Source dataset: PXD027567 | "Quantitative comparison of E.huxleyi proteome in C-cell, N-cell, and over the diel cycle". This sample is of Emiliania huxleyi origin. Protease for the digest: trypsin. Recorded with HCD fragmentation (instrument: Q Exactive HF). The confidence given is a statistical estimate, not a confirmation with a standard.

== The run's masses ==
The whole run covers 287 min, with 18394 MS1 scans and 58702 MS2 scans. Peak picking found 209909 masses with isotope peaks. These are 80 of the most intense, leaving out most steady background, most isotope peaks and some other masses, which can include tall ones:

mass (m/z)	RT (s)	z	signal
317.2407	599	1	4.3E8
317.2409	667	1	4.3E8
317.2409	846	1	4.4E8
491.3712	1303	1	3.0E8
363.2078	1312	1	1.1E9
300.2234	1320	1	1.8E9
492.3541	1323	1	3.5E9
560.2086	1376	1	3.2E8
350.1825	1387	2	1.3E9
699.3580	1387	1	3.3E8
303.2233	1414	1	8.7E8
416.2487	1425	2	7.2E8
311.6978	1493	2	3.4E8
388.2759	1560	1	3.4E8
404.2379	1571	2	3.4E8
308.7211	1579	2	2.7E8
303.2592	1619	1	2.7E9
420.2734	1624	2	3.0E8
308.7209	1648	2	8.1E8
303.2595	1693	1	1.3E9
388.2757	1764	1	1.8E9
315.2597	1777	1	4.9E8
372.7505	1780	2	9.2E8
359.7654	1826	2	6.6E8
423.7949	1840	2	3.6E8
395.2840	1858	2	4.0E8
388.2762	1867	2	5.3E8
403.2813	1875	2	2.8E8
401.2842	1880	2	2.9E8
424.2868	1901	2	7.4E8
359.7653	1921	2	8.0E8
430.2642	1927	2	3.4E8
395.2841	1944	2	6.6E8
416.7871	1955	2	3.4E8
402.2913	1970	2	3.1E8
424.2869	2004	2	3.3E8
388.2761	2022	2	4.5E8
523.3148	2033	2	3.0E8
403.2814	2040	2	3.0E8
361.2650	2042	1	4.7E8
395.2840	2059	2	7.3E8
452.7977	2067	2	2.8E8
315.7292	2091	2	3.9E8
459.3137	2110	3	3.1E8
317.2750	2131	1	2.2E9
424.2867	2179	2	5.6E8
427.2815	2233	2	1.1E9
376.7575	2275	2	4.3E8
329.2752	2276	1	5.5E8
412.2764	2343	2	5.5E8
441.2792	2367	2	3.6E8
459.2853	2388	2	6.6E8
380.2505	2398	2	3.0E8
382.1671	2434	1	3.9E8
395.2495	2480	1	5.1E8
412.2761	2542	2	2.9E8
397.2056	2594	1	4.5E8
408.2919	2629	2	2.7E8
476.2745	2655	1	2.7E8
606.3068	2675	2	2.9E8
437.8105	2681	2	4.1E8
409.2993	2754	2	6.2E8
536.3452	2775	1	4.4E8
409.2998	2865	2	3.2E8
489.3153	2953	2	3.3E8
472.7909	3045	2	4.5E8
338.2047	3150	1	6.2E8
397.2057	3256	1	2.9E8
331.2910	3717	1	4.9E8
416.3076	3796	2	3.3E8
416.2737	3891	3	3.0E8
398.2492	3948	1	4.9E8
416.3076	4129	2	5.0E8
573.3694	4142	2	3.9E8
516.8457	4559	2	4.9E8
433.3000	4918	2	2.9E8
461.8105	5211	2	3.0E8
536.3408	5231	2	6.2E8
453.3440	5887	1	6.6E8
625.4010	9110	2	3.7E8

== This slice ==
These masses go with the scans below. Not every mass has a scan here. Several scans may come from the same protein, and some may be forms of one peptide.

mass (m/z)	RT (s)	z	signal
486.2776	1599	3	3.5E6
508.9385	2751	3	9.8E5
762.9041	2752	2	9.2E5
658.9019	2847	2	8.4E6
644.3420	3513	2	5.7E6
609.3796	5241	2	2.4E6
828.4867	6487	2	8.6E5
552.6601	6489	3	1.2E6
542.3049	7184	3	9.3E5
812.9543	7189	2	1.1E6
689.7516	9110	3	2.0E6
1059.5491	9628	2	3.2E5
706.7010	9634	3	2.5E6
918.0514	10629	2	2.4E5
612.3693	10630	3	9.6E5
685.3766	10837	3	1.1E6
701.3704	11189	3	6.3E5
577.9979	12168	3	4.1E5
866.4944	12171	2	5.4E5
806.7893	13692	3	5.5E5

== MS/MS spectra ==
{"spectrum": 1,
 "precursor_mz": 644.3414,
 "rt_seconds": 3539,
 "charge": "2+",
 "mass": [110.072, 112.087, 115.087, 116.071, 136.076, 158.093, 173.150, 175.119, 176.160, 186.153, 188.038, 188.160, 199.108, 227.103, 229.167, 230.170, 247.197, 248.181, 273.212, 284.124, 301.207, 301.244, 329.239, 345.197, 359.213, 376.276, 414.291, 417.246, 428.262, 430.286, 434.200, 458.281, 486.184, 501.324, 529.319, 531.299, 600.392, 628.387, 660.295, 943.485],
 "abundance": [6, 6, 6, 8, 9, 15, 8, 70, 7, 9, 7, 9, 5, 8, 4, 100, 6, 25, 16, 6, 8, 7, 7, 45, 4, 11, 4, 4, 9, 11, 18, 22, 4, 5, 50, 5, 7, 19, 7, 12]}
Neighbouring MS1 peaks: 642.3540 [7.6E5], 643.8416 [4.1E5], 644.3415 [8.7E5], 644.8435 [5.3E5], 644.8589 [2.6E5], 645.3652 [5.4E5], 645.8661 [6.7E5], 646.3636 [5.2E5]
Annotated peaks:
y1 +R 175.119
y4 +GSD 434.200
y6 +PE 660.295
y9 +IAV 943.485
b1 +(+229.16)-D 345.197
b2 +I 458.281
b3 +A 529.319
b4 +V 628.387
y1-NH3 158.093
a2 430.286
a3 501.324
a4 600.392
PE-CO internal 199.108
PE internal 227.103
PEG internal 284.124
PEGSD internal 486.184
imm. R-NH3 112.087
tag ion 230.170
Candidates:
1. (+229.16)-DIAVPEGSDR [near certain]

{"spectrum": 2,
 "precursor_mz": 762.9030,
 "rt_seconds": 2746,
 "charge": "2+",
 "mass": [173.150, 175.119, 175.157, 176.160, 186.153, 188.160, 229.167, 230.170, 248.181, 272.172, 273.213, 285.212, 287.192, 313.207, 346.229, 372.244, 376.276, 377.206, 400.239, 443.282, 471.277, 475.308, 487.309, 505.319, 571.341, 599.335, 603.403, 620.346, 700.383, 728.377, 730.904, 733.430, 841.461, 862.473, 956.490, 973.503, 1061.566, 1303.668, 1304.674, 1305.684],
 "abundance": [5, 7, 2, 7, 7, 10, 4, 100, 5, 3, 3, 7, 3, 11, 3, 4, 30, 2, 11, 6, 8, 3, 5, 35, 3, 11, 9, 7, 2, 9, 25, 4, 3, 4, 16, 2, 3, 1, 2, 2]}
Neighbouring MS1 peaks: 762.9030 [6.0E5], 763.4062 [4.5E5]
Annotated peaks:
y1 +K(+229.16) 376.276
y2 +E 505.319
y3 +D 620.346
y4 +L 733.430
y5 +E 862.473
y7 +AQ 1061.566
b1 +(+229.16)-M(+15.99) 377.206
y2-H2O 487.309
y6-NH3 973.503
b2-CH4SO 400.239
b3-CH4SO 471.277
b4-CH4SO 599.335
b5-CH4SO 728.377
b6-CH4SO 841.461
b7-CH4SO 956.490
precursor-CH4SO++ 730.904
tag ion 230.170
Candidates:
1. (+229.16)-M(+15.99)SAQELDEK(+229.16) [near certain]

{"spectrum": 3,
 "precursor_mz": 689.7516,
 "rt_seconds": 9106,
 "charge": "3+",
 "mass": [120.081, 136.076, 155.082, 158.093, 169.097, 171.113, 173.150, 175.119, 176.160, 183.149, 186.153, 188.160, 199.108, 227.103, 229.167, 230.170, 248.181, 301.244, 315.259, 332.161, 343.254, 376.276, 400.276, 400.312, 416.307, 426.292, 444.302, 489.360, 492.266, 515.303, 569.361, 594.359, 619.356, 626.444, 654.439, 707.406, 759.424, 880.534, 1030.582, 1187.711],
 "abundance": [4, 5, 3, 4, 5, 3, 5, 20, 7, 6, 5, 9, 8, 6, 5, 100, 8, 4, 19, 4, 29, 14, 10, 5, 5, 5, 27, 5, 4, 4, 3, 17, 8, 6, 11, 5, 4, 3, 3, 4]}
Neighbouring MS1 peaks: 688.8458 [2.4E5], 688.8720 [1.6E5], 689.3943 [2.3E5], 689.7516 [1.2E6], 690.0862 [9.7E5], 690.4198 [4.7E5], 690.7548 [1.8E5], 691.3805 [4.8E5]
Annotated peaks:
y1 +R 175.119
y5 619.356
y8 +PNK(+229.16) 1187.711
y8++ 594.359
y10++ +PE 707.406
b1 +(+229.16)-L 343.254
b2 +T 444.302
b4 +PL 654.439
b6 +PE 880.534
y1-NH3 158.093
b2-H2O 426.292
a1 315.259
a2 416.307
a4 626.444
PA internal 169.097
TP-CO internal 171.113
TP internal 199.108
PE internal 227.103
PAY internal 332.161
PNK(+229.16) internal 569.361
imm. Y 136.076
tag ion 230.170
Candidates:
1. (+229.16)-LTPLPEPNK(+229.16)PAYLR [very likely]

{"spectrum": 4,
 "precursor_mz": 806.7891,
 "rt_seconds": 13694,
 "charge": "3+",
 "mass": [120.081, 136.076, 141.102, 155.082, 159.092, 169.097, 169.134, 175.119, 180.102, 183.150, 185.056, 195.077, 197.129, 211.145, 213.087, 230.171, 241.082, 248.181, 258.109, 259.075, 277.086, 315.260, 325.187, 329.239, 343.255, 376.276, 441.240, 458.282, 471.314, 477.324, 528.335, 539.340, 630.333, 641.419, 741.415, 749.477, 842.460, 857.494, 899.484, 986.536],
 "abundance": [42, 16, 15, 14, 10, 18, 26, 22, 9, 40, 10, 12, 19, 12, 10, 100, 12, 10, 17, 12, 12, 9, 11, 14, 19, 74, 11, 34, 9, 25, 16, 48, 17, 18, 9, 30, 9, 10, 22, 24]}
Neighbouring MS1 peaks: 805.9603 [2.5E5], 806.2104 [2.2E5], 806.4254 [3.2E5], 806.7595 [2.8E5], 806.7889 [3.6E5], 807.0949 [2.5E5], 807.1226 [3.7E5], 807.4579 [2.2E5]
Annotated peaks:
y1 +K(+229.16) 376.276
y2 +Y 539.340
y4 +PI 749.477
b1 +(+229.16)-V 329.239
b2 +E 458.282
b4 +PW 741.415
b5 +T 842.460
b6 +G 899.484
PVQ internal 325.187
imm. F 120.081
imm. Y 136.076
imm. W 159.092
tag ion 230.171
Candidates:
1. (+229.16)-VEPWTGPVQEVFAPIYK(+229.16) [near certain]

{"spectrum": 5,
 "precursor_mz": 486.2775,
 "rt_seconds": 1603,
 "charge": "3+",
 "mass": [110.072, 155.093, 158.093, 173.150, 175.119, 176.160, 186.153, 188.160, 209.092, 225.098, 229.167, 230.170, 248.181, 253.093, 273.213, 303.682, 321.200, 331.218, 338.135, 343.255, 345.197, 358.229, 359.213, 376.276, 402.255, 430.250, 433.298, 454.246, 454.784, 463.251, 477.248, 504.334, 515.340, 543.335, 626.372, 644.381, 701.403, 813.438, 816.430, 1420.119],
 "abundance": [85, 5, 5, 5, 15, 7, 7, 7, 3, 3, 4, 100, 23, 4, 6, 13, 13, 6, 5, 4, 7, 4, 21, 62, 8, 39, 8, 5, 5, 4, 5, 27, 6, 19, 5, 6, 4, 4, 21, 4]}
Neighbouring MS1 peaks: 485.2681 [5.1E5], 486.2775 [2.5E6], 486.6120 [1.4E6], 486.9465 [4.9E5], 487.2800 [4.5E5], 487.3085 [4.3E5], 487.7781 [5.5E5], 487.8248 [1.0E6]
Annotated peaks:
y1 +K(+229.16) 376.276
y2 +Q 504.334
y3++ +H 321.200
y5 +GD 813.438
b1 +(+229.16)-E 359.213
b2 +A 430.250
b3 +I 543.335
b4 +T 644.381
b5 +G 701.403
b6 +D 816.430
b7++ +H 477.248
b4-H2O 626.372
a1 331.218
a2 402.255
a3 515.340
DH-CO internal 225.098
DH internal 253.093
imm. H 110.072
tag ion 230.170
Candidates:
1. (+229.16)-EAITGDHQK(+229.16) [near certain]

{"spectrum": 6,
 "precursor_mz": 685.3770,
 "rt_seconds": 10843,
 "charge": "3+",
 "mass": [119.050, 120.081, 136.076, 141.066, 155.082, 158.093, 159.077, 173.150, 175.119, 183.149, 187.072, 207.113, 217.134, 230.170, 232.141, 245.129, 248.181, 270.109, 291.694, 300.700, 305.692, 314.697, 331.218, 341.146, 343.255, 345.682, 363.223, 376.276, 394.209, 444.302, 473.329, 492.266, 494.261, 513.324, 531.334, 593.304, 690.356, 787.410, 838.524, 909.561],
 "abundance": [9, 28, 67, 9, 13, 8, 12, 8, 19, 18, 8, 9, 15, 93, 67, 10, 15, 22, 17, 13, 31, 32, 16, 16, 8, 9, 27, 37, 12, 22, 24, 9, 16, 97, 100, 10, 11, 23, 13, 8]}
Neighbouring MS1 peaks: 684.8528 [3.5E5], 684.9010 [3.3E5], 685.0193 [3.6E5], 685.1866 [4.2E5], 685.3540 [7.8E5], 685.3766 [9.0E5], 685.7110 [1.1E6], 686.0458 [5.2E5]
Annotated peaks:
y1 +R 175.119
y2 +G 232.141
y5 +FVD 593.304
y6 +P 690.356
y6++ 345.682
y7 +P 787.410
y7++ 394.209
b1 +(+229.16)-T 331.218
b2 +L 444.302
b3 +S 531.334
b6 +PPI 838.524
b7 +A 909.561
y1-NH3 158.093
b3-H2O 513.324
AD-CO internal 159.077
AD internal 187.072
PF-CO internal 217.134
PF internal 245.129
PPIAD internal 494.261
imm. F 120.081
tag ion 230.170
Candidates:
1. (+229.16)-TLSPPIADATAPPFVDGR [near certain]

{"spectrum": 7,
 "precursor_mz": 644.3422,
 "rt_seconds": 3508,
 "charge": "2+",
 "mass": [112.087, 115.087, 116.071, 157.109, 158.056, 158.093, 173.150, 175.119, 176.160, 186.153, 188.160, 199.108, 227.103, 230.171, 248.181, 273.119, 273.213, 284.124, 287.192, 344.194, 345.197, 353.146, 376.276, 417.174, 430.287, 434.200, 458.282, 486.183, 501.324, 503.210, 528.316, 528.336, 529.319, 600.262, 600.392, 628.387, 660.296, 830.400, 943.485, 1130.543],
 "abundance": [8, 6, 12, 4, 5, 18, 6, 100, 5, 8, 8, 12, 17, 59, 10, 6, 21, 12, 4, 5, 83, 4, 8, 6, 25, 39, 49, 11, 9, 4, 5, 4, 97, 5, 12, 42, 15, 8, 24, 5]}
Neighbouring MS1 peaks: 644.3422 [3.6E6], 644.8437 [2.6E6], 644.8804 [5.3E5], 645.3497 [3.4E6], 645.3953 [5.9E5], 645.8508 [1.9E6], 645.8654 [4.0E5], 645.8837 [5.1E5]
Same precursor as scan 1. The peaks in common include scan 1's b1, b2, b3, b4, y1, y4, y6 and y9.
Annotated peaks:
y1 +R 175.119
y4 +GSD 434.200
y6 +PE 660.296
y8 +AV 830.400
y9 +I 943.485
b1 +(+229.16)-D 345.197
b2 +I 458.282
b3 +A 529.319
b4 +V 628.387
y1-H2O 157.109
y1-NH3 158.093
y2-NH3 273.119
y4-NH3 417.174
a2 430.287
a3 501.324
a4 600.392
PE-CO internal 199.108
PE internal 227.103
PEG internal 284.124
PEGSD internal 486.183
imm. R-NH3 112.087
tag ion 230.171
Candidates:
1. (+229.16)-DIAVPEGSDR [near certain]

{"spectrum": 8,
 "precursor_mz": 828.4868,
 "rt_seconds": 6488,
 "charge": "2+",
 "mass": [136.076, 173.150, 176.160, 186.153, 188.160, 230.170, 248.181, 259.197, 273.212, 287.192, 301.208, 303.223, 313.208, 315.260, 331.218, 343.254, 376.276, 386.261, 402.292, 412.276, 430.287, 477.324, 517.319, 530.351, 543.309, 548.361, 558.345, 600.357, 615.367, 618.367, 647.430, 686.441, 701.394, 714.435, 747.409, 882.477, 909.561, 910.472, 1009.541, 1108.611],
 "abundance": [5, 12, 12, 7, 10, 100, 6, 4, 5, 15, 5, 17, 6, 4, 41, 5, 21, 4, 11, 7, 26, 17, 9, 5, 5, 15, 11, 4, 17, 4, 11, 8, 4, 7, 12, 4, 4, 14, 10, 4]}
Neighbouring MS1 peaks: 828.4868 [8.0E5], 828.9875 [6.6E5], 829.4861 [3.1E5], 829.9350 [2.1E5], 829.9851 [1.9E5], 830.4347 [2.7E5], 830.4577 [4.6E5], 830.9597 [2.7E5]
Annotated peaks:
y1 +K(+229.16) 376.276
y2 +T 477.324
y3 +A 548.361
y4 +V 647.430
y6 +YV 909.561
b1 +(+229.16)-T 331.218
b2 +V 430.287
b3 +S 517.319
b4 +T 618.367
b5 +E 747.409
b6 +Y 910.472
b7 +V 1009.541
b8 +V 1108.611
y3-H2O 530.351
b2-H2O 412.276
b4-H2O 600.357
a1 303.223
a2 402.292
a6 882.477
imm. Y 136.076
tag ion 230.170
Candidates:
1. (+229.16)-TVSTEYVVATK(+229.16) [near certain]

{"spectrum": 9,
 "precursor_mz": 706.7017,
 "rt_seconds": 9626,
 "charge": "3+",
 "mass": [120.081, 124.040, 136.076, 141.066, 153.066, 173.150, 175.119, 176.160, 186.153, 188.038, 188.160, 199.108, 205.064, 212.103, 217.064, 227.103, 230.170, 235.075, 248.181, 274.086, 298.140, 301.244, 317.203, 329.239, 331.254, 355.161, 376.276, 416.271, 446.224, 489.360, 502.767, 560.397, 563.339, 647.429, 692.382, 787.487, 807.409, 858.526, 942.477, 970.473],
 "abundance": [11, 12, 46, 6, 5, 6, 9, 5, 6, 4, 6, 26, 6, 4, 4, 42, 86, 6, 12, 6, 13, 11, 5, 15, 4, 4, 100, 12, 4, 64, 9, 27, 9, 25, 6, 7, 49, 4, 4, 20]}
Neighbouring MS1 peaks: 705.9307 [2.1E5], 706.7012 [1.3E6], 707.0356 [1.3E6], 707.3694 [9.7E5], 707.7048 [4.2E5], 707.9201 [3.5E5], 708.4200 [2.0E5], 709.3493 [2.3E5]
Annotated peaks:
y1 +K(+229.16) 376.276
y2 +L 489.360
y3 +A 560.397
y4 +S 647.429
b1 +(+229.16)-V 329.239
b2 +S 416.271
b3 +F 563.339
b4 +E 692.382
b5 +D 807.409
b6 +Y 970.473
y6-CH4SO 787.487
y7-CH4SO 858.526
a1 301.244
a6 942.477
PE-CO internal 199.108
GM(+15.99) internal 205.064
M(+15.99)S-H2O internal 217.064
PE internal 227.103
M(+15.99)S internal 235.075
PEA internal 298.140
PEAG internal 355.161
imm. F 120.081
imm. Y 136.076
tag ion 230.170
Candidates:
1. (+229.16)-VSFEDYPEAGM(+15.99)SALK(+229.16) [near certain]

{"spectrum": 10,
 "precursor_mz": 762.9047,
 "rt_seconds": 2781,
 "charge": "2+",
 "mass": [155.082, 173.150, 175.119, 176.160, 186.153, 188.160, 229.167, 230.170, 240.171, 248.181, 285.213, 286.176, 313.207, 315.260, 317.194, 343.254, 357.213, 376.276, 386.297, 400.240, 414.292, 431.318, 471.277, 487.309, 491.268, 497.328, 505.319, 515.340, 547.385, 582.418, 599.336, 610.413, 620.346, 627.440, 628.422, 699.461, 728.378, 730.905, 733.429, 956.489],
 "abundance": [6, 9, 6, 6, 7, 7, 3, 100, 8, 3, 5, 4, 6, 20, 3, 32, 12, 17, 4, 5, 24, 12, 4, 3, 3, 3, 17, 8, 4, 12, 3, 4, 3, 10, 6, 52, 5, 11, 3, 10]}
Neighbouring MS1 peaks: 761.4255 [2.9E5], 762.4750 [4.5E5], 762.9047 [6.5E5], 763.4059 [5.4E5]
The same precursor as scan 2. Shared peaks include that scan's y1, y2, y3 and y4.
Annotated peaks:
y1 +K(+229.16) 376.276
y2 +E 505.319
y3 +D 620.346
y4 +L 733.429
y2-H2O 487.309
b2-CH4SO 400.240
b3-CH4SO 471.277
b4-CH4SO 599.336
b5-CH4SO 728.378
b7-CH4SO 956.489
precursor-CH4SO++ 730.905
tag ion 230.170
Candidates:
1. (+229.16)-M(+15.99)SAQELDEK(+229.16) [very likely]

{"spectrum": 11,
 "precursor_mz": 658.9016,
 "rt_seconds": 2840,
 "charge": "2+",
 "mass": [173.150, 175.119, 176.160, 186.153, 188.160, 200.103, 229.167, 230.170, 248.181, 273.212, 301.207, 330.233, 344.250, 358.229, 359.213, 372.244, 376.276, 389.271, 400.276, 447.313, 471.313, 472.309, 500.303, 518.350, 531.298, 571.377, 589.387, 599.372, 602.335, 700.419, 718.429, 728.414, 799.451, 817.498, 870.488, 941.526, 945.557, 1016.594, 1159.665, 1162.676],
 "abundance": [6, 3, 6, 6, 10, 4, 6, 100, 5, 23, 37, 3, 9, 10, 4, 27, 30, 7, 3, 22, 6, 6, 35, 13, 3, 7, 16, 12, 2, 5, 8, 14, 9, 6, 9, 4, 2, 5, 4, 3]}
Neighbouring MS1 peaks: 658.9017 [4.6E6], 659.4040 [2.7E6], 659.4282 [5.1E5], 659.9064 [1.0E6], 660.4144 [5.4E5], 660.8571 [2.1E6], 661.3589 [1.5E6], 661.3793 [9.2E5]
Annotated peaks:
y1 +K(+229.16) 376.276
y2 +A 447.313
y3 +A 518.350
y4 +A 589.387
y5 +E 718.429
y8 +VAQ 1016.594
b1 +(+229.16)-A 301.207
b2 +V 400.276
b3 +A 471.313
b4 +Q 599.372
b5 +E 728.414
b6 +A 799.451
b7 +A 870.488
b8 +A 941.526
y4-H2O 571.377
y5-H2O 700.419
a1 273.212
AQ internal 200.103
tag ion 230.170
Candidates:
1. (+229.16)-AVAQEAAAK(+229.16) [toss-up]
2. (+229.16)-VAAQEAAAK(+229.16) [long shot]
These differ by one swap of neighbours.

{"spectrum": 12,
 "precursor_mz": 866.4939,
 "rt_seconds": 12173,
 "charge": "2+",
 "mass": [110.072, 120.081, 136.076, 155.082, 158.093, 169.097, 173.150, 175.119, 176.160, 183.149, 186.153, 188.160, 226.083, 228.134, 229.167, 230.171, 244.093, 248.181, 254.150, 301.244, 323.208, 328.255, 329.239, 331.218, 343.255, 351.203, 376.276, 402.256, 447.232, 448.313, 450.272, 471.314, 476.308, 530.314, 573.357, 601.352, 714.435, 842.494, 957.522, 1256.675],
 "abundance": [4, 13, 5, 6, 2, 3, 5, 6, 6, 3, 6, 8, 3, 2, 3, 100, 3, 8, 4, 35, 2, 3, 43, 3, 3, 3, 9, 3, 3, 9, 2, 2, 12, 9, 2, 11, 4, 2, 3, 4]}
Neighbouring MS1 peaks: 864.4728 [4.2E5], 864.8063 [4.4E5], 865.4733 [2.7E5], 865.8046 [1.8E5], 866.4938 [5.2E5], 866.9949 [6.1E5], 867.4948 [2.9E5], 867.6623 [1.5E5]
Annotated peaks:
y1 +R 175.119
y5 447.232
y13 1256.675
b1 +(+229.16)-V 329.239
b2 +F 476.308
b3 +P 573.357
y1-NH3 158.093
a1 301.244
a2 448.313
PGV internal 254.150
PPGV internal 351.203
PPGVV internal 450.272
imm. F 120.081
tag ion 230.171
Candidates:
1. (+229.16)-VFPPGVVNFVSGAGR [very likely]

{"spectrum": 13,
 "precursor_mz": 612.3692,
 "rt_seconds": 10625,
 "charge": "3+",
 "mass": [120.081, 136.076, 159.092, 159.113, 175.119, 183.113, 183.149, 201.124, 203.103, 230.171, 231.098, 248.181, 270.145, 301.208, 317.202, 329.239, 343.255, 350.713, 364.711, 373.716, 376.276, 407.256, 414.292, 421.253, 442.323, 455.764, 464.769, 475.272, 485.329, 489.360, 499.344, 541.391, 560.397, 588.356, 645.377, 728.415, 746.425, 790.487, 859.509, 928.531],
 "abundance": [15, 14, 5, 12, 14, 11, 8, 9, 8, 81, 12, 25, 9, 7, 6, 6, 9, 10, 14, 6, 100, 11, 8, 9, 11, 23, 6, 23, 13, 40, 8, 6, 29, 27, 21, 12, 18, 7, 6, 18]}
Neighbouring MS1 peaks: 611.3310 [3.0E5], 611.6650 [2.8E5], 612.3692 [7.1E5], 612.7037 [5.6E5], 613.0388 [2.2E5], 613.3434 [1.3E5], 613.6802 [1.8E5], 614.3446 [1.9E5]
Annotated peaks:
y1 +K(+229.16) 376.276
y2 +L 489.360
y3 +A 560.397
y5 +TE 790.487
b1 +(+229.16)-S 317.202
b3 +SA 475.272
b4 +L 588.356
b5 +G 645.377
b6 +T 746.425
b7 +L 859.509
b6-H2O 728.415
b8-H2O 928.531
LS-H2O internal 183.113
LS internal 201.124
TE-CO internal 203.103
TE internal 231.098
tag ion 230.171
Candidates:
1. (+229.16)-SSALGTLSVTEALK(+229.16) [near certain]

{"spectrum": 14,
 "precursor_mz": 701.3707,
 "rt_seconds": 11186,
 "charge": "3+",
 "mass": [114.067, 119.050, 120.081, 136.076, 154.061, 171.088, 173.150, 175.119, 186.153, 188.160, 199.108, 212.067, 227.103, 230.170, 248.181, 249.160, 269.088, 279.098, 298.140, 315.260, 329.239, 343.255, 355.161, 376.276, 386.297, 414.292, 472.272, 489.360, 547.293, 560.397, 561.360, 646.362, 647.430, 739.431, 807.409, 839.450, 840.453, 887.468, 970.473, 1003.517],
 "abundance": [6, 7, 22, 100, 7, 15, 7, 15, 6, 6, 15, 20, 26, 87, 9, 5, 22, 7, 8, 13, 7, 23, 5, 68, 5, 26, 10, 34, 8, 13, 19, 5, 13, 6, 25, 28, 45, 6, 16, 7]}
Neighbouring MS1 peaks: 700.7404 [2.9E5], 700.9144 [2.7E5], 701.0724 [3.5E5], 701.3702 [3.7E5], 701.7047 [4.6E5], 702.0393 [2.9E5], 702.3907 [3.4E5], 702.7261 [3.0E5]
Compared with scan 9, the neutral mass is about 15.99 Da lighter. Recurring here: scan 9's b1, b5, b6, y1, y2, y3 and y4.
Annotated peaks:
y1 +K(+229.16) 376.276
y2 +L 489.360
y3 +A 560.397
y4 +S 647.430
b1 +(+229.16)-V 329.239
b5 807.409
b6 +Y 970.473
PEA internal 298.140
PEAG internal 355.161
imm. F 120.081
imm. Y 136.076
tag ion 230.170
Candidates:
1. (+229.16)-VSFEDYPEAGMSALK(+229.16) [near certain]

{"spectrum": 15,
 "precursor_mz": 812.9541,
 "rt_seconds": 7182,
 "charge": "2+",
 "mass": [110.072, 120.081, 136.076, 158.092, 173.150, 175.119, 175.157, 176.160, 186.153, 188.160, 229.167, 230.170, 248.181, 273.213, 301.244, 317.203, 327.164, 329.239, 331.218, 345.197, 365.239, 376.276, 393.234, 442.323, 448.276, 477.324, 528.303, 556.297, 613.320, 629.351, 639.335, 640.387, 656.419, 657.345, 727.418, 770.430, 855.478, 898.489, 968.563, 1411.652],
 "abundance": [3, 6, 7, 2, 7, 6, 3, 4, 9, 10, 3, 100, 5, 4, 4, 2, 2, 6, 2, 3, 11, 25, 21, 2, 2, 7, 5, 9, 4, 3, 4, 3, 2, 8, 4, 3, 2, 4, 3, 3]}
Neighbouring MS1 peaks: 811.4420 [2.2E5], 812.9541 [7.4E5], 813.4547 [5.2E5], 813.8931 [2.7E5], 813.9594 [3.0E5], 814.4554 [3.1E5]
Annotated peaks:
y1 +K(+229.16) 376.276
y2 +T 477.324
y3 +Y 640.387
y4 +S 727.418
y5 +Q 855.478
y6 +I 968.563
b1 +(+229.16)-Y 393.234
b2 +Y 556.297
b3 +T 657.345
b4 +I 770.430
b5 +Q 898.489
b3-H2O 639.335
a1 365.239
a2 528.303
a3 629.351
imm. Y 136.076
tag ion 230.170
Candidates:
1. (+229.16)-YYTIQSYTK(+229.16) [near certain]

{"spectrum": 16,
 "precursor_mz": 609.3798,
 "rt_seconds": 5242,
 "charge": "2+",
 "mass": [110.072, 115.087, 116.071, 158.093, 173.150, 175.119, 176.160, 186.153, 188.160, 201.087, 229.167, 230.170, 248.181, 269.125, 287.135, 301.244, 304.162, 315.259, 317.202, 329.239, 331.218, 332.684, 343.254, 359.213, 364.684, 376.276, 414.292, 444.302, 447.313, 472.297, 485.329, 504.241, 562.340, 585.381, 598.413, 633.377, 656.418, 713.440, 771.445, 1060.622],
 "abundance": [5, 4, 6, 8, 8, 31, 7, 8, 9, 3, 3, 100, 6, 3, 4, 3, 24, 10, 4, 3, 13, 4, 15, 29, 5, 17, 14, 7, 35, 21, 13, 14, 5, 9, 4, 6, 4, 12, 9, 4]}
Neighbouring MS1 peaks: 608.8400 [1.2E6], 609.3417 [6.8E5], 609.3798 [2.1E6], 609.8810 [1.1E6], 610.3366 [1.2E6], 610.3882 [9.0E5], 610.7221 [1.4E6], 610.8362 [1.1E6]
Annotated peaks:
y1 +K(+229.16) 376.276
y2 +A 447.313
y3 +D 562.340
y4 +A 633.377
b1 +(+229.16)-E 359.213
b2 +L 472.297
b3 +I 585.381
b4 +A 656.418
b5 +D 771.445
a1 331.218
a2 444.302
tag ion 230.170
Candidates:
1. (+229.16)-ELIADAK(+229.16) [near certain]

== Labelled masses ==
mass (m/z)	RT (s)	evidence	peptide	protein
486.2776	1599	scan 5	(+229.16)-EAITGDHQK(+229.16)	Uncharacterized protein (R1DFE0)
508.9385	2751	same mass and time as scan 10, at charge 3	(+229.16)-M(+15.99)SAQELDEK(+229.16)	Uncharacterized protein (R1DFE0)
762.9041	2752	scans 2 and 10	(+229.16)-M(+15.99)SAQELDEK(+229.16)	Uncharacterized protein (R1DFE0)
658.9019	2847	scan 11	(+229.16)-AVAQEAAAK(+229.16) (only a guess)	-
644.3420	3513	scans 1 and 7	(+229.16)-DIAVPEGSDR	Uncharacterized protein (R1DFE0)
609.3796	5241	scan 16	(+229.16)-ELIADAK(+229.16)	GAPN
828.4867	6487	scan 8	(+229.16)-TVSTEYVVATK(+229.16)	GAPN
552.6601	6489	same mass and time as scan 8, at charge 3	(+229.16)-TVSTEYVVATK(+229.16)	GAPN
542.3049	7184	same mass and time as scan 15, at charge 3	(+229.16)-YYTIQSYTK(+229.16)	Uncharacterized protein (R1DFE0)
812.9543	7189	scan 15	(+229.16)-YYTIQSYTK(+229.16)	Uncharacterized protein (R1DFE0)
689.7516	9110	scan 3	(+229.16)-LTPLPEPNK(+229.16)PAYLR	GAPN
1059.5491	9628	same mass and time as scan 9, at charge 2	(+229.16)-VSFEDYPEAGM(+15.99)SALK(+229.16)	Uncharacterized protein (R1DFE0)
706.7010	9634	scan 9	(+229.16)-VSFEDYPEAGM(+15.99)SALK(+229.16)	Uncharacterized protein (R1DFE0)
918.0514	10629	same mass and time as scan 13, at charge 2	(+229.16)-SSALGTLSVTEALK(+229.16)	GAPN
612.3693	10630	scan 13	(+229.16)-SSALGTLSVTEALK(+229.16)	GAPN
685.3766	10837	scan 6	(+229.16)-TLSPPIADATAPPFVDGR	GAPN
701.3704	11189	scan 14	(+229.16)-VSFEDYPEAGMSALK(+229.16)	Uncharacterized protein (R1DFE0)
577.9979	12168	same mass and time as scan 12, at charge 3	(+229.16)-VFPPGVVNFVSGAGR	GAPN
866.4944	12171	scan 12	(+229.16)-VFPPGVVNFVSGAGR	GAPN
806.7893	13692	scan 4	(+229.16)-VEPWTGPVQEVFAPIYK(+229.16)	GAPN

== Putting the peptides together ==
- Scans 1, 2, 5, 7, 9, 10, 14 and 15: 5 peptides of Uncharacterized protein (EMIHUDRAFT_438537, R1DFE0). These scans cover residues 10-19, 35-43, 46-54 and 93-116 of its 116 residues.
- Scans 3, 4, 6, 8, 12, 13 and 16: 7 peptides of Succinate-semialdehyde dehydrogenase, mitochondrial (GAPN, R1CRY1). These scans cover residues 2-19, 27-43, 218-232, 347-367 and 478-502 of its 526 residues.